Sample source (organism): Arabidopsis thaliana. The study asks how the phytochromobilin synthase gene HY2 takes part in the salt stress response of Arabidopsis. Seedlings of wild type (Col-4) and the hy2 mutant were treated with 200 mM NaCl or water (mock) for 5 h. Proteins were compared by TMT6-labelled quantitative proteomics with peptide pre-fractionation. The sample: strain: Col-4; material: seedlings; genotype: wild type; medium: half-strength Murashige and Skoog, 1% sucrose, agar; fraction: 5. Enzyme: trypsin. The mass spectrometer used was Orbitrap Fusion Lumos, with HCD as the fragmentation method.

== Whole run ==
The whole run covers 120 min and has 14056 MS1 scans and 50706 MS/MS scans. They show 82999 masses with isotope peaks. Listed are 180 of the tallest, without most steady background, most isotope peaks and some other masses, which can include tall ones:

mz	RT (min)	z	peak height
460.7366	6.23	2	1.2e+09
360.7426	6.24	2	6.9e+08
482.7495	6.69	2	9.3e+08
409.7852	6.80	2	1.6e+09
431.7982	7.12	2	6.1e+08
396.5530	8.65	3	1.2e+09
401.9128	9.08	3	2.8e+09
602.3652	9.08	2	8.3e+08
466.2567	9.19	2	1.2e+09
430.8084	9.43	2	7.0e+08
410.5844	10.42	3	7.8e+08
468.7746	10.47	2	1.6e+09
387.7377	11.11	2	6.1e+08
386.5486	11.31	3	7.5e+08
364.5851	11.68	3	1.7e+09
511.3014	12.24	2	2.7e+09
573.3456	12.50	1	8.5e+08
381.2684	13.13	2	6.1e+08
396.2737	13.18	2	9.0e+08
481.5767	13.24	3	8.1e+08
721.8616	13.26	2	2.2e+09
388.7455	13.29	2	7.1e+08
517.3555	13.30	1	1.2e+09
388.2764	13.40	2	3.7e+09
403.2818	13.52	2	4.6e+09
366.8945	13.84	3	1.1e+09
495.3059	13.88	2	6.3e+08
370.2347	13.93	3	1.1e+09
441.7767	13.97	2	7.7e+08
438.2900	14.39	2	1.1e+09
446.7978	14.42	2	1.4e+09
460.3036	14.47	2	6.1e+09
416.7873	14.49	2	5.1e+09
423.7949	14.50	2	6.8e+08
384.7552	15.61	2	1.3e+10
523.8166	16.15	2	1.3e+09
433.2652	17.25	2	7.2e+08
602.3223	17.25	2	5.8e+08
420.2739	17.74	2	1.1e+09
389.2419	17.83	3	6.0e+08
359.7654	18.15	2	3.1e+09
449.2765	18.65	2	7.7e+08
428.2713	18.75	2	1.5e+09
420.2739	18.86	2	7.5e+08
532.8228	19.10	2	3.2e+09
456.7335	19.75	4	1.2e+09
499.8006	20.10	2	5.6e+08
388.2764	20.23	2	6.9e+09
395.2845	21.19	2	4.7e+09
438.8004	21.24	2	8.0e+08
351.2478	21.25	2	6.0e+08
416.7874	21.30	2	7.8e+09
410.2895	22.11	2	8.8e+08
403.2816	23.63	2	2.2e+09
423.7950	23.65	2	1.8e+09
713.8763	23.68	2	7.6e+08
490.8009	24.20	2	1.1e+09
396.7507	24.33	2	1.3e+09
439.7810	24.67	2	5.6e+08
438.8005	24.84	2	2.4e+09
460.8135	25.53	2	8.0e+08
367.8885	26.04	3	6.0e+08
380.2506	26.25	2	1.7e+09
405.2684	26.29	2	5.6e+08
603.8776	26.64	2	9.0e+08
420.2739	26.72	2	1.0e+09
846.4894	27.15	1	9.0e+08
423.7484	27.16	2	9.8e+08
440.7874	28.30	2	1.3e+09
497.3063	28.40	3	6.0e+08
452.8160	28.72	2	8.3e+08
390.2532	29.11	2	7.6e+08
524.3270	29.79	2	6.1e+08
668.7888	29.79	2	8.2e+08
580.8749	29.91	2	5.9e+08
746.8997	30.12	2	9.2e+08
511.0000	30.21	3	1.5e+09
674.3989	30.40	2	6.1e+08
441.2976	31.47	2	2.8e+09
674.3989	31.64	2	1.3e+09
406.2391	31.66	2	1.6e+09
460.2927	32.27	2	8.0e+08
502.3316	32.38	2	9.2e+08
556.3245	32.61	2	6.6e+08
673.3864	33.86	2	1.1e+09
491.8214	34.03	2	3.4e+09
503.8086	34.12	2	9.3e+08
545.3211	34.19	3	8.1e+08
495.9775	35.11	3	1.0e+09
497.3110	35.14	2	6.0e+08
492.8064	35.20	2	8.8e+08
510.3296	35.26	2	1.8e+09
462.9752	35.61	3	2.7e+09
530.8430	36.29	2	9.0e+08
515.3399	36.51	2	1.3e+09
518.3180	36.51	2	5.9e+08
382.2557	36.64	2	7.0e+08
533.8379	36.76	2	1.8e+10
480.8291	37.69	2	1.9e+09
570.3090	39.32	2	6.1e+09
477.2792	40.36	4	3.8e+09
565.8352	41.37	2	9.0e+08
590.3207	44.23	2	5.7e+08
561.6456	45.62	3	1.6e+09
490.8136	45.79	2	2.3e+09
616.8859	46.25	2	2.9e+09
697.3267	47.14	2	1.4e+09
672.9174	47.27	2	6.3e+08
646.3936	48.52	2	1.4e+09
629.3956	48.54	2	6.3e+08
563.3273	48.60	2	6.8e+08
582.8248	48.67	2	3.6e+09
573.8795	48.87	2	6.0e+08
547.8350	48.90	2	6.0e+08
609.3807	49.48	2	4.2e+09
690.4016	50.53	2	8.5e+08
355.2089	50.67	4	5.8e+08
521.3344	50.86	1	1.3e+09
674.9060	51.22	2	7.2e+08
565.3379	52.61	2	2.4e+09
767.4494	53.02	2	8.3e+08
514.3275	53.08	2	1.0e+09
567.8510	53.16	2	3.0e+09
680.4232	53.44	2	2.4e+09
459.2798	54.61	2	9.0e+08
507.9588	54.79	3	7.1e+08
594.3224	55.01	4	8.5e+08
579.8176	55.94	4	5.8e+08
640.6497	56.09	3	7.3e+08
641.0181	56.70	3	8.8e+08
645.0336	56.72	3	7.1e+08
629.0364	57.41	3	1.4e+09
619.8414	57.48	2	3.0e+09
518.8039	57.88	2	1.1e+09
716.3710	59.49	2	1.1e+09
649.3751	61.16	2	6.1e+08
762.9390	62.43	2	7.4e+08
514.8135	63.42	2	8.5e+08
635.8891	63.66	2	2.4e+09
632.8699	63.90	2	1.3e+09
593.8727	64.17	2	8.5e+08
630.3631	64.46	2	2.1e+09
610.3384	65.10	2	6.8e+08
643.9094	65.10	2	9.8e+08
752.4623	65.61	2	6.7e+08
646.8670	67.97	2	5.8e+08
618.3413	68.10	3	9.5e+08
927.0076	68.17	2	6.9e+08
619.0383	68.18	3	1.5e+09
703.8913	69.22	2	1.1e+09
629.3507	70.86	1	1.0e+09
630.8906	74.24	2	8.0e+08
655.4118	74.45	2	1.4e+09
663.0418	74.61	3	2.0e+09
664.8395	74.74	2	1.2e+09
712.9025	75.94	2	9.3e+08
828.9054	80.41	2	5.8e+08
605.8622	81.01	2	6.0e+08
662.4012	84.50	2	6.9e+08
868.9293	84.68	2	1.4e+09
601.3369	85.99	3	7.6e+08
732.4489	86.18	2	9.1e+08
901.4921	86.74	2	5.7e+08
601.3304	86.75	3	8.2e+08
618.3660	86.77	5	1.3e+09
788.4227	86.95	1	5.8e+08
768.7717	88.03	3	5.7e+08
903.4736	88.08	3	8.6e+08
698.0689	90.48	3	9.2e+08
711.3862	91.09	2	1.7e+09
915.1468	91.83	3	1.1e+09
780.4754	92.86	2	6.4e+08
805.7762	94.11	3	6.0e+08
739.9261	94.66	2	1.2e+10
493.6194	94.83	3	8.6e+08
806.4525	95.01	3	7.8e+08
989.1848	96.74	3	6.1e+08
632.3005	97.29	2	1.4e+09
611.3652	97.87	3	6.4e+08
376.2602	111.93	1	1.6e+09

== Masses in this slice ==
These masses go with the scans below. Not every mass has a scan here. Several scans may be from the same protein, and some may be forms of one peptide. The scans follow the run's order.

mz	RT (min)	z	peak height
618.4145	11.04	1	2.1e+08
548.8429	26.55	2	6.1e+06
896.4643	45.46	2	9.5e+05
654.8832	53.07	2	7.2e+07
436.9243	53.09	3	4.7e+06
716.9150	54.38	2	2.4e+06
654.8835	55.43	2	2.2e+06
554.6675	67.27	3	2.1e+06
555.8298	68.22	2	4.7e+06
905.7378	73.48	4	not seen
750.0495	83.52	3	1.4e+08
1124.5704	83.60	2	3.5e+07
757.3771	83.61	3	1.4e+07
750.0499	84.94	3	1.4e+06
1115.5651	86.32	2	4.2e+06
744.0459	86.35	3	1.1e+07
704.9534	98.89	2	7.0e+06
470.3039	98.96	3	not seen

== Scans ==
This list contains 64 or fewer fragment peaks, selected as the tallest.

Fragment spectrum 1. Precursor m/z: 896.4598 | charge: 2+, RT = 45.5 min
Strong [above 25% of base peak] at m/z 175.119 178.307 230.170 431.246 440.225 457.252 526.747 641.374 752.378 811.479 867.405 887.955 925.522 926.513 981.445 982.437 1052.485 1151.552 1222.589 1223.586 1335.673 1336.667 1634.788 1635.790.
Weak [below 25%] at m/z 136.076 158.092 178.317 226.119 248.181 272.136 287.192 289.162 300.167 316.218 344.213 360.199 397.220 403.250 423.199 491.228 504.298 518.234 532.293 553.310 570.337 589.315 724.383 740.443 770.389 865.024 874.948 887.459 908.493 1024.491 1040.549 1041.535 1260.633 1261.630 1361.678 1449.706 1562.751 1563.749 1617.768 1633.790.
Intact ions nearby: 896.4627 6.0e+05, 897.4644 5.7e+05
Annotated peaks:
y1 175.119
y3 289.162
y4 360.199
y5 457.252
y6 570.337
y7 641.374
y8 740.443
y9 811.479
y10 925.522
y11 1040.549
y13 1260.633
y14 1361.678
b1 287.192
b2 344.213
b3 431.246
b4 532.293
b5 589.315
b6 752.378
b7 867.405
b8 981.445
b9 1052.485
b10 1151.552
b11 1222.589
b12 1335.673
y1-NH3 158.092
y3-NH3 272.136
y5-NH3 440.225
y6-NH3 553.310
y10-NH3 908.493
a2 316.218
a3 403.250
a4 504.298
a6 724.383
a9 1024.491
precursor-H2O++ 887.459
precursor-NH3++ 887.955
int. PAG 226.119
imm(Y) 136.076
whole tag 230.170
b11 iso1 1223.586
y13 iso1 1261.630
b12 iso1 1336.667
Leading candidate: [TMT6plex]-GGSTGYDNAVALPAGGR
Assignment confidence: fairly confident
Protein: Oxygen-evolving enhancer protein 1-1, chloroplastic (PSBO1, P23321) (or a close relative)

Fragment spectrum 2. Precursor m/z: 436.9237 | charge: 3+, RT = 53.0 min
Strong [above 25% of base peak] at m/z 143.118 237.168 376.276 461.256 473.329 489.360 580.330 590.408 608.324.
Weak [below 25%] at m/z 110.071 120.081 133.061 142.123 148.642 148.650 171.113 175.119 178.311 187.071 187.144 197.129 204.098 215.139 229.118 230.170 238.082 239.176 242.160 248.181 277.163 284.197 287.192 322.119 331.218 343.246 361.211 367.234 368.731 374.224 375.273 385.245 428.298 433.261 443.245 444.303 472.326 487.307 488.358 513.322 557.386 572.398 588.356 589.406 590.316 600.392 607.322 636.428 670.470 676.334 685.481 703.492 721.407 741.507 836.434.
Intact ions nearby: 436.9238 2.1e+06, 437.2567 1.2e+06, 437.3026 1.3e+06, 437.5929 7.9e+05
Annotated peaks:
y1 376.276
y2 473.329
y2++ 237.168
y3 588.356
b1 287.192
b2 374.224
b3 461.256
b4 608.324
b5 721.407
b6 836.434
b3-H2O 443.245
b4-H2O 590.316
a3 433.261
a4 580.330
int. LD 229.118
imm(F) 120.081
whole tag 230.170
Leading candidate: [TMT6plex]-GSSFLDPK[TMT6plex]
Assignment confidence: confident
Protein: Oxygen-evolving enhancer protein 1-1, chloroplastic (PSBO1, P23321) (or a close relative)

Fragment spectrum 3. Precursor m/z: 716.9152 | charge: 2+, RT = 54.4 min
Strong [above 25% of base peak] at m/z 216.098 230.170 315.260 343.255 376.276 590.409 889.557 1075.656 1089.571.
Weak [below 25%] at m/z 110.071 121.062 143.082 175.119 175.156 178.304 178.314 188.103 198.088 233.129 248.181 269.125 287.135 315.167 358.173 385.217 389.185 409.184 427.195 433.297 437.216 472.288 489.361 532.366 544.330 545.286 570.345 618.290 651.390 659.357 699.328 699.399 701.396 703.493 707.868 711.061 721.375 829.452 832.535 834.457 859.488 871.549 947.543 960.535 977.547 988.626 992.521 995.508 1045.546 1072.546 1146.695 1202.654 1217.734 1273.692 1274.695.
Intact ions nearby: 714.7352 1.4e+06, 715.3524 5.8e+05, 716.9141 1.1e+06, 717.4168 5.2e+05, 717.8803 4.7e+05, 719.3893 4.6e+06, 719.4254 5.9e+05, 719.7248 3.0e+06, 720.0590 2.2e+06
Annotated peaks:
y1 376.276
y2 489.361
y3 590.409
y4 703.493
y5 832.535
y6 889.557
y7 988.626
y8 1075.656
y9 1146.695
y10 1217.734
b2 216.098
b3 287.135
b4 358.173
y6-H2O 871.549
b2-H2O 198.088
b3-H2O 269.125
b5-H2O 427.195
a2 188.103
int. AA 143.082
int. ASVG 315.167
whole tag 230.170
Leading candidate: NTAASVGEITLK[TMT6plex]
Assignment confidence: confident
Protein: Oxygen-evolving enhancer protein 1-1, chloroplastic (PSBO1, P23321) (or a close relative)

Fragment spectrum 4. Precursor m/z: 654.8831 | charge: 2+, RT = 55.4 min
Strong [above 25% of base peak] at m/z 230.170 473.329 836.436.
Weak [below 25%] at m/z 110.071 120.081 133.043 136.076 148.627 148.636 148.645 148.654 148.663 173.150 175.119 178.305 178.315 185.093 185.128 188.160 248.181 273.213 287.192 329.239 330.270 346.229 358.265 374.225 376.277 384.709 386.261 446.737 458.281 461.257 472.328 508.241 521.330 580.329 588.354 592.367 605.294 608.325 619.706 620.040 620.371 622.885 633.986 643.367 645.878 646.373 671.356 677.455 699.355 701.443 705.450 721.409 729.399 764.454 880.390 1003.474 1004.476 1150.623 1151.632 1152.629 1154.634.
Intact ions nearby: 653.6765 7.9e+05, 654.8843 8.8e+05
The same neutral mass as scan 2, at another charge, but 2 min later. The peaks in common include that scan's b2, b3, b4, b5, b6, y1, y2 and y3.
Annotated peaks:
y1 376.277
y2 473.329
y3 588.354
y4 701.443
b1 287.192
b2 374.225
b3 461.257
b4 608.325
b5 721.409
b6 836.436
y1-H2O 358.265
a2 346.229
a4 580.329
precursor-H2O++ 645.878
precursor-NH3++ 646.373
imm(F) 120.081
whole tag 230.170
Leading candidate: [TMT6plex]-GSSFLDPK[TMT6plex]
Assignment confidence: confident
Protein: Oxygen-evolving enhancer protein 1-1, chloroplastic (PSBO1, P23321) (or a close relative)

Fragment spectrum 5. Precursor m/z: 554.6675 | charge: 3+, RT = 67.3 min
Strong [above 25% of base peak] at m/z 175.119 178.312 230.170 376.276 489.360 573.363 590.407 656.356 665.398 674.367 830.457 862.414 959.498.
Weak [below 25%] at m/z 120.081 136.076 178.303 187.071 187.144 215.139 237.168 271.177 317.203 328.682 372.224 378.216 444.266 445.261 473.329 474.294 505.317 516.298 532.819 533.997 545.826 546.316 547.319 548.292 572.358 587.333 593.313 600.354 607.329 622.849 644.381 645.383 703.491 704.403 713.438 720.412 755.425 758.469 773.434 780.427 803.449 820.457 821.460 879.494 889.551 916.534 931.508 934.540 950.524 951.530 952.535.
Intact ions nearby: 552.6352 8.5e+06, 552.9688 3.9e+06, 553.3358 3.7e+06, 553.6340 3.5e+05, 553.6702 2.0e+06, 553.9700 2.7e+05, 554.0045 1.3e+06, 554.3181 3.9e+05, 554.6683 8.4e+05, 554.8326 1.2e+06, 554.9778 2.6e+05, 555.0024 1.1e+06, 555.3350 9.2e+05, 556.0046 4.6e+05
Compared with scan 3, the neutral mass is about 229.16 Da heavier. The peaks in common include that scan's y1, y2, y3, y4 and y6. Moved by the same mass: scan 3's b2 to 445.261, b3 to 516.298, b4 to 587.333.
Annotated peaks:
y1 376.276
y2 489.360
y3 590.407
y4 703.491
y6 889.551
b2 445.261
b3 516.298
b4 587.333
b5 674.367
b6 773.434
b7 830.457
b8 959.498
b5-H2O 656.356
b6-H2O 755.425
a8 931.508
int. GE 187.071
int. IT-CO 187.144
int. IT 215.139
whole tag 230.170
Leading candidate: [TMT6plex]-NTAASVGEITLK[TMT6plex]
Assignment confidence: confident
Protein: Oxygen-evolving enhancer protein 1-1, chloroplastic (PSBO1, P23321) (or a close relative)

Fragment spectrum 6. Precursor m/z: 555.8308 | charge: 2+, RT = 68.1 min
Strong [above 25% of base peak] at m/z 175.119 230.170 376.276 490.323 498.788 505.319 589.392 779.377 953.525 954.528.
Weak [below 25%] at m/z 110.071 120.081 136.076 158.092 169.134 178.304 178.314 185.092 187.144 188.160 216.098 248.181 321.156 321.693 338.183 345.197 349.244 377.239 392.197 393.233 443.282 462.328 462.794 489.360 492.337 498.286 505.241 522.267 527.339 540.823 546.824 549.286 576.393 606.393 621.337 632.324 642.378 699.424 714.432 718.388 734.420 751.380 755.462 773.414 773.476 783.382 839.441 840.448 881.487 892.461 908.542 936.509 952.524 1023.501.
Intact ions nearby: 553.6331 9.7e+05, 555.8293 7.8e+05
Annotated peaks:
y1 175.119
y2 338.183
y4 522.267
y5 621.337
y6 734.420
b1 377.239
b2 490.323
b3 589.392
b5 773.476
y1-NH3 158.092
y2-NH3 321.156
y4-NH3 505.241
b5-H2O 755.462
a1 349.244
a2 462.328
precursor-H2O++ 546.824
imm(F) 120.081
imm(Y) 136.076
whole tag 230.170
Leading candidate: [TMT6plex]-FLVPSYR
Assignment confidence: confident
Protein: Oxygen-evolving enhancer protein 1-1, chloroplastic (PSBO1, P23321) (or a close relative)

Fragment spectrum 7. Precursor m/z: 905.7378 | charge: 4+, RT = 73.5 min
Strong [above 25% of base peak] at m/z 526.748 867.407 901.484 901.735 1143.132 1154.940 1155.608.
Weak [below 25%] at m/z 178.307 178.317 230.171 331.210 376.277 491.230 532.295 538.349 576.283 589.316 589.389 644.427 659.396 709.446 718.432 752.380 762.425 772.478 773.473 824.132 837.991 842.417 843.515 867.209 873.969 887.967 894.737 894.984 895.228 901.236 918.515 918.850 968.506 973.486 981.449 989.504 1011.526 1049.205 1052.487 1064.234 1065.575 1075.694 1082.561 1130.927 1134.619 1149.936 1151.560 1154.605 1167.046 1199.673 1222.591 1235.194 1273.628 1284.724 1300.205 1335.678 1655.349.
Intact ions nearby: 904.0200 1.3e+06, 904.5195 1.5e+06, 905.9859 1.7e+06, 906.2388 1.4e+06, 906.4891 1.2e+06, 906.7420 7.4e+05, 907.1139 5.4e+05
Against scan 1, the neutral mass is about 1828.02 Da heavier. Shared peaks include that scan's b5, b6, b7, b8, b9, b10, b11 and b12.
Annotated peaks:
y1 376.277
y3 589.389
y4 718.432
y5 1075.694
y5++ 538.349
y7++ 644.427
y9++ 773.473
y10++ 837.991
y17++ 1143.132
y17+++ 762.425
y18++ 1199.673
y19++ 1235.194
y20++ 1284.724
y22+++ 918.515
b4 532.295
b5 589.316
b6 752.380
b7 867.407
b8 981.449
b9 1052.487
b10 1151.560
b11 1222.591
b12 1335.678
b19++ 973.486
b22++ 1167.046
b27+++ 1049.205
y17-NH3++ 1134.619
precursor-H2O++++ 901.236
precursor-NH3++++ 901.484
whole tag 230.171
precursor-NH3++++ iso1 901.735
y22+++ iso1 918.850
Leading candidate: [TMT6plex]-GGSTGYDNAVALPAGGRGDEEELVK[TMT6plex]ENVK[TMT6plex]
Assignment confidence: confident
Protein: Oxygen-evolving enhancer protein 1-1, chloroplastic (PSBO1, P23321)

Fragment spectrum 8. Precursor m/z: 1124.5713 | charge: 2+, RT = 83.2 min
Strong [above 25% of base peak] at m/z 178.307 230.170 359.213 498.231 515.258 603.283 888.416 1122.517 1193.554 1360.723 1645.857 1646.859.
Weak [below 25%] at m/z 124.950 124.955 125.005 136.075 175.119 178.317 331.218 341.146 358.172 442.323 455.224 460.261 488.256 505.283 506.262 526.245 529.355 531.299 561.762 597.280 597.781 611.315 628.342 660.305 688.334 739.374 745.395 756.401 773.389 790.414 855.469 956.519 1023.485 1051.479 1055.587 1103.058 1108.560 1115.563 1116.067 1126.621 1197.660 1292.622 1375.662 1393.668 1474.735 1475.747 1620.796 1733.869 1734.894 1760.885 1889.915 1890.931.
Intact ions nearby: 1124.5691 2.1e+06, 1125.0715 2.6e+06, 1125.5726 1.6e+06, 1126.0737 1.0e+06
Annotated peaks:
y1 175.119
y5 515.258
y6 628.342
y7 756.401
y8 855.469
y9 956.519
y10 1055.587
y11 1126.621
y12 1197.660
y13 1360.723
y14 1475.747
y16 1645.857
y17 1760.885
y18 1889.915
b1 359.213
b2 488.256
b3 603.283
b4 660.305
b5 773.389
b6 888.416
b7 1051.479
b8 1122.517
b9 1193.554
b10 1292.622
b11 1393.668
b13 1620.796
b14 1733.869
y5-NH3 498.231
y6-NH3 611.315
y7-NH3 739.374
b11-H2O 1375.662
b12-H2O 1474.735
a1 331.218
a2 460.261
a5 745.395
a7 1023.485
precursor-H2O++ 1115.563
precursor-NH3++ 1116.067
int. PGGE 341.146
imm(Y) 136.075
whole tag 230.170
y16 iso1 1646.859
y18 iso1 1890.931
Leading candidate: [TMT6plex]-EEDGIDYAAVTVQLPGGER
Assignment confidence: confident
Protein: Oxygen-evolving enhancer protein 1-1, chloroplastic (PSBO1, P23321) (or a close relative)

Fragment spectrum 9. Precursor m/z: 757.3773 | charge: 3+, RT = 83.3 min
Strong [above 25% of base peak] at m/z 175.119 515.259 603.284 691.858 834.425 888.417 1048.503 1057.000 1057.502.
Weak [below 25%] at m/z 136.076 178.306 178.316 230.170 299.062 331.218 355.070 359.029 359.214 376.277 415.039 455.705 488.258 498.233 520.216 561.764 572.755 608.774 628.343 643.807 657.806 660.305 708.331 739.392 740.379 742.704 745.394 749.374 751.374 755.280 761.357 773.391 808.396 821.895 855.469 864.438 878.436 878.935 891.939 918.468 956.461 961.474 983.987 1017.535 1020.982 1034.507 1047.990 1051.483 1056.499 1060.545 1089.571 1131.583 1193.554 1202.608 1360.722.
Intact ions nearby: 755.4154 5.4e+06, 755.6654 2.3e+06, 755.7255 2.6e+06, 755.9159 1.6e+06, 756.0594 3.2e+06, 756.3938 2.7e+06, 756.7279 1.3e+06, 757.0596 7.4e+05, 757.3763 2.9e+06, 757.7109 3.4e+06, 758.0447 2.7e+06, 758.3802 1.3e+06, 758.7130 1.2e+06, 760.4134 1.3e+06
Annotated peaks: nothing assigned
Leading candidate: not identified

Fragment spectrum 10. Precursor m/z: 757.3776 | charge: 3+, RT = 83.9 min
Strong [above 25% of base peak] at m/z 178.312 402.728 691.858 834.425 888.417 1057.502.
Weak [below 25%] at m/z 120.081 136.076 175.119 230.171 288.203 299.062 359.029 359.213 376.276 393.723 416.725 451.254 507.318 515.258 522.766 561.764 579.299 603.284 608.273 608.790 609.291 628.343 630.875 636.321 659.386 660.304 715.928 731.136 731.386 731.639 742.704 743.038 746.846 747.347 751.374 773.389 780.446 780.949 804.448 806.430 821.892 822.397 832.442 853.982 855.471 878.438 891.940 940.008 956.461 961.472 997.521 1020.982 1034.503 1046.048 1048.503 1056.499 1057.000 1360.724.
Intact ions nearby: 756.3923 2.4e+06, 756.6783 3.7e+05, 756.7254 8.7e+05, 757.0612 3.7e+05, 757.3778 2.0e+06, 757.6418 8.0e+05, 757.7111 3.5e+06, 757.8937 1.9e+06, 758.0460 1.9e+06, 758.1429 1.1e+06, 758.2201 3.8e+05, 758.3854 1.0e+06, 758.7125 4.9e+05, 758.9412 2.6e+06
Annotated peaks: nothing assigned
Leading candidate: no peptide assigned

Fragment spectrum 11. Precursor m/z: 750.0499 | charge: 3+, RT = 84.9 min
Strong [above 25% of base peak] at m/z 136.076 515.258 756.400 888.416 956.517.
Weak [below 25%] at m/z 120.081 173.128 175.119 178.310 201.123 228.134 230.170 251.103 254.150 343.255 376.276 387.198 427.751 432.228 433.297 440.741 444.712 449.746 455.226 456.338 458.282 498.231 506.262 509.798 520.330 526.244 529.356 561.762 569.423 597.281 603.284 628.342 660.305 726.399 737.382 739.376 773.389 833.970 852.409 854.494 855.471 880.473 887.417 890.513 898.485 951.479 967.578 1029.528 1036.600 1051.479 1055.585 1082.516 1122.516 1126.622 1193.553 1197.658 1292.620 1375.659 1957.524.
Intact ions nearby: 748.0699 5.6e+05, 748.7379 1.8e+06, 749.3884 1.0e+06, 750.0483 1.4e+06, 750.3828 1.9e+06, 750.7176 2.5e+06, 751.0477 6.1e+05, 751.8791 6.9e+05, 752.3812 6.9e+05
The same neutral mass as scan 8, at another charge, but 2 min later. The peaks in common include scan 8's y5, y6, y7, y8, y9, y10, y11 and y12.
Annotated peaks:
y1 175.119
y5 515.258
y6 628.342
y7 756.400
y8 855.471
y9 956.517
y10 1055.585
y11 1126.622
y12 1197.658
b3 603.284
b4 660.305
b5 773.389
b6 888.416
b7 1051.479
b8 1122.516
b9 1193.553
b10 1292.620
y5-NH3 498.231
y7-NH3 739.376
b11-H2O 1375.659
int. VT-CO 173.128
int. VT 201.123
int. VQ 228.134
imm(Y) 136.076
whole tag 230.170
Leading candidate: [TMT6plex]-EEDGIDYAAVTVQLPGGER
Assignment confidence: confident
Protein: Oxygen-evolving enhancer protein 1-1, chloroplastic (PSBO1, P23321) (or a close relative)

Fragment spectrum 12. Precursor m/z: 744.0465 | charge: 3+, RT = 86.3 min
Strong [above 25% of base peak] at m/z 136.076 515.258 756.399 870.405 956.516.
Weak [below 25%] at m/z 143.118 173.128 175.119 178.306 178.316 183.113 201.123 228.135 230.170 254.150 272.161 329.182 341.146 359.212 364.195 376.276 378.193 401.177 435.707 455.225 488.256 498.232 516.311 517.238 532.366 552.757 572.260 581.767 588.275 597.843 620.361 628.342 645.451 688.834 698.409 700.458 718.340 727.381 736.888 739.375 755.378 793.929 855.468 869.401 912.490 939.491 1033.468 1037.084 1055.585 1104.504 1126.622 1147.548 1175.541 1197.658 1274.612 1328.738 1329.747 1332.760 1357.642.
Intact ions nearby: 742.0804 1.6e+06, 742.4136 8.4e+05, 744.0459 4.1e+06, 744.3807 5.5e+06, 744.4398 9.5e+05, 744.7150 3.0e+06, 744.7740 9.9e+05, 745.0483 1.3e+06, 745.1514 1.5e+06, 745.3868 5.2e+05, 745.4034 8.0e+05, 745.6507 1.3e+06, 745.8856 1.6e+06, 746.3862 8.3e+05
Compared with scan 11, this peptide measures about 18.01 Da lighter. Shared peaks include that scan's y5, y6, y7, y8, y9, y10, y11 and y12. Moved by the same mass: that scan's b5 to 755.378, b6 to 870.405, b7 to 1033.468, b8 to 1104.504, b9 to 1175.541.
Annotated peaks:
y1 175.119
y5 515.258
y6 628.342
y7 756.399
y8 855.468
y9 956.516
y10 1055.585
y11 1126.622
y12 1197.658
b1 359.212
b2 488.256
b5 755.378
b6 870.405
b7 1033.468
b8 1104.504
b9 1175.541
b10 1274.612
y4-NH3 401.177
y5-NH3 498.232
y7-NH3 739.375
y9-NH3 939.491
b11-H2O 1357.642
a5 727.381
a9 1147.548
int. VT-CO 173.128
int. VT-H2O 183.113
int. VT 201.123
int. VQ 228.135
int. AVT-H2O 254.150
int. AVT 272.161
int. TVQ 329.182
int. PGGE 341.146
imm(Y) 136.076
whole tag 230.170
Leading candidate: [TMT6plex]-EED[Dehydrated]GIDYAAVTVQLPGGER
Assignment confidence: fairly confident
Protein: Oxygen-evolving enhancer protein 1-1, chloroplastic (PSBO1, P23321) (or a close relative)

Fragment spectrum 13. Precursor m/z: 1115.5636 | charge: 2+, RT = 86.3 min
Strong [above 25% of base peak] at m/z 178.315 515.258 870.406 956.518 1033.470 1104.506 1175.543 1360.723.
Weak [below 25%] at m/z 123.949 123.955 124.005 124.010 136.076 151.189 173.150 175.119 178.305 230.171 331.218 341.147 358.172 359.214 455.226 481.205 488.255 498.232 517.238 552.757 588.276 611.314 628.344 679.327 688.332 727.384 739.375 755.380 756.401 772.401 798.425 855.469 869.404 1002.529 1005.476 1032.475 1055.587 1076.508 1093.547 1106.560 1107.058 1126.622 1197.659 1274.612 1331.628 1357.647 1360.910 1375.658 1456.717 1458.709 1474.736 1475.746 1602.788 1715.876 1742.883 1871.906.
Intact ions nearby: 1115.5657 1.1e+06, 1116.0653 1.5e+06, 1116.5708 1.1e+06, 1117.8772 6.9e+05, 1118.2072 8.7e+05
Same neutral mass as scan 12, in a different charge state and at about the same time. The peaks in common include scan 12's y5, y6, y7, y8, y9, y10, y11 and y12.
Annotated peaks:
y1 175.119
y5 515.258
y6 628.344
y7 756.401
y8 855.469
y9 956.518
y10 1055.587
y11 1126.622
y12 1197.659
y13 1360.723
y14 1475.746
y17 1742.883
y18 1871.906
b1 359.214
b2 488.255
b5 755.380
b6 870.406
b7 1033.470
b8 1104.506
b9 1175.543
b10 1274.612
b11 1375.658
b12 1474.736
b13 1602.788
b14 1715.876
y5-NH3 498.232
y6-NH3 611.314
y7-NH3 739.375
b11-H2O 1357.647
b12-H2O 1456.717
a1 331.218
a5 727.384
a7 1005.476
a8 1076.508
precursor-H2O++ 1106.560
precursor-NH3++ 1107.058
int. PGGE 341.147
imm(Y) 136.076
whole tag 230.171
Leading candidate: [TMT6plex]-EED[Dehydrated]GIDYAAVTVQLPGGER
Assignment confidence: fairly confident
Protein: Oxygen-evolving enhancer protein 1-1, chloroplastic (PSBO1, P23321) (or a close relative)

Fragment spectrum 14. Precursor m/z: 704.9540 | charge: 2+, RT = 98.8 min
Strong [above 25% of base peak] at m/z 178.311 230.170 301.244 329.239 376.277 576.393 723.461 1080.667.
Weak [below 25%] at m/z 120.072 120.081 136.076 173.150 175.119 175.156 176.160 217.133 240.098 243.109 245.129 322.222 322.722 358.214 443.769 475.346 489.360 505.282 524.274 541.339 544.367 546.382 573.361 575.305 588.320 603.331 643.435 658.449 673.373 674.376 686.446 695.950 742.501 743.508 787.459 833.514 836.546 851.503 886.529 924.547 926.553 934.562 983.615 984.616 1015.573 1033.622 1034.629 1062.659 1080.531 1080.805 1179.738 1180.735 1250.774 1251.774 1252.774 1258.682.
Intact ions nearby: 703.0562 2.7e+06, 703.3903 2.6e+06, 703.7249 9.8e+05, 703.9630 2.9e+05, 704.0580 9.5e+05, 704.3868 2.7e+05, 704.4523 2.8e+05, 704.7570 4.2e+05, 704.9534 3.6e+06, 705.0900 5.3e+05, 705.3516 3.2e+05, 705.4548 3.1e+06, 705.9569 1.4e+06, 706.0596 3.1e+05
Annotated peaks:
y1 376.277
y2 475.346
y3 576.393
y4 723.461
y5 836.546
y6 983.615
y7 1080.667
b1 329.239
b3 573.361
b4 686.446
b5 833.514
b6 934.562
b7 1033.622
y7-H2O 1062.659
a1 301.244
a4 658.449
precursor-H2O++ 695.950
int. PF-CO 217.133
int. PF 245.129
int. PFL 358.214
int. PFLF 505.282
imm(F) 120.081
whole tag 230.170
y6 iso1 984.616
b7 iso1 1034.629
Leading candidate: [TMT6plex]-VPFLFTVK[TMT6plex]
Assignment confidence: confident
Protein: Oxygen-evolving enhancer protein 1-1, chloroplastic (PSBO1, P23321) (or a close relative)

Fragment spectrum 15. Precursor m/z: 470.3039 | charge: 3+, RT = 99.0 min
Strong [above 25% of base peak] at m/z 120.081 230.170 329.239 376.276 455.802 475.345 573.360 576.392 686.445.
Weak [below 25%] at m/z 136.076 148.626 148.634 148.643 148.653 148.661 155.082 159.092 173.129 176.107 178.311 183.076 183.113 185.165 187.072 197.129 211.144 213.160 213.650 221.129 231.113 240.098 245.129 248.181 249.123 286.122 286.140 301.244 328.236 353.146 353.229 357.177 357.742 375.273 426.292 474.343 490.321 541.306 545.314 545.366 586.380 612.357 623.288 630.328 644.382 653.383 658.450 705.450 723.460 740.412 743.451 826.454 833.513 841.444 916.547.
Same neutral mass as scan 14, at another charge and at about the same time. Shared peaks include that scan's b1, b3, b4, b5, y1, y2, y3 and y4.
Annotated peaks:
y1 376.276
y2 475.345
y3 576.392
y4 723.460
b1 329.239
b2 426.292
b3 573.360
b4 686.445
b5 833.513
y4-H2O 705.450
y4-H2O++ 353.229
b6-H2O 916.547
a1 301.244
a3 545.366
a4 658.450
int. FT-CO 221.129
int. FT-H2O 231.113
int. PF 245.129
int. FT 249.123
imm(F) 120.081
whole tag 230.170
Leading candidate: [TMT6plex]-VPFLFTVK[TMT6plex]
Assignment confidence: confident
Protein: Oxygen-evolving enhancer protein 1-1, chloroplastic (PSBO1, P23321) (or a close relative)

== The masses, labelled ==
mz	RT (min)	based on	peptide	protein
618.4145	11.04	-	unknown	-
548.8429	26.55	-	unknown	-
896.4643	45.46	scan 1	[TMT6plex]-GGSTGYDNAVALPAGGR	PSBO1 (or a close relative)
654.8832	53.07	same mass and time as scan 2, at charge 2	[TMT6plex]-GSSFLDPK[TMT6plex]	PSBO1 (or a close relative)
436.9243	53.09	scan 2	[TMT6plex]-GSSFLDPK[TMT6plex]	PSBO1 (or a close relative)
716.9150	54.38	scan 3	NTAASVGEITLK[TMT6plex]	PSBO1 (or a close relative)
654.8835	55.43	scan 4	[TMT6plex]-GSSFLDPK[TMT6plex]	PSBO1 (or a close relative)
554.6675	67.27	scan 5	[TMT6plex]-NTAASVGEITLK[TMT6plex]	PSBO1 (or a close relative)
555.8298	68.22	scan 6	[TMT6plex]-FLVPSYR	PSBO1 (or a close relative)
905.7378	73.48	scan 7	[TMT6plex]-GGSTGYDNAVALPAGGRGDEEELVK[TMT6plex]ENVK[TMT6plex]	PSBO1
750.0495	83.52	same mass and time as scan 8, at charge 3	[TMT6plex]-EEDGIDYAAVTVQLPGGER	PSBO1 (or a close relative)
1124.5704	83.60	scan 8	[TMT6plex]-EEDGIDYAAVTVQLPGGER	PSBO1 (or a close relative)
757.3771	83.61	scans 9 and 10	unknown	-
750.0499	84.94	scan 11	[TMT6plex]-EEDGIDYAAVTVQLPGGER	PSBO1 (or a close relative)
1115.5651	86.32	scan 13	[TMT6plex]-EED[Dehydrated]GIDYAAVTVQLPGGER	PSBO1 (or a close relative)
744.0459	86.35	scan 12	[TMT6plex]-EED[Dehydrated]GIDYAAVTVQLPGGER	PSBO1 (or a close relative)
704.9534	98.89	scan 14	[TMT6plex]-VPFLFTVK[TMT6plex]	PSBO1 (or a close relative)
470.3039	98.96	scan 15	[TMT6plex]-VPFLFTVK[TMT6plex]	PSBO1 (or a close relative)

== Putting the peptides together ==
- Scans 1, 2, 3, 4, 5, 6, 7, 8, 11, 12, 13, 14 and 15: 7 peptides of Oxygen-evolving enhancer protein 1-1, chloroplastic (PSBO1, P23321). These scans cover residues 190-216, 231-245 and 248-288 of its 332 residues. 6 of the peptides could also come from a close relative.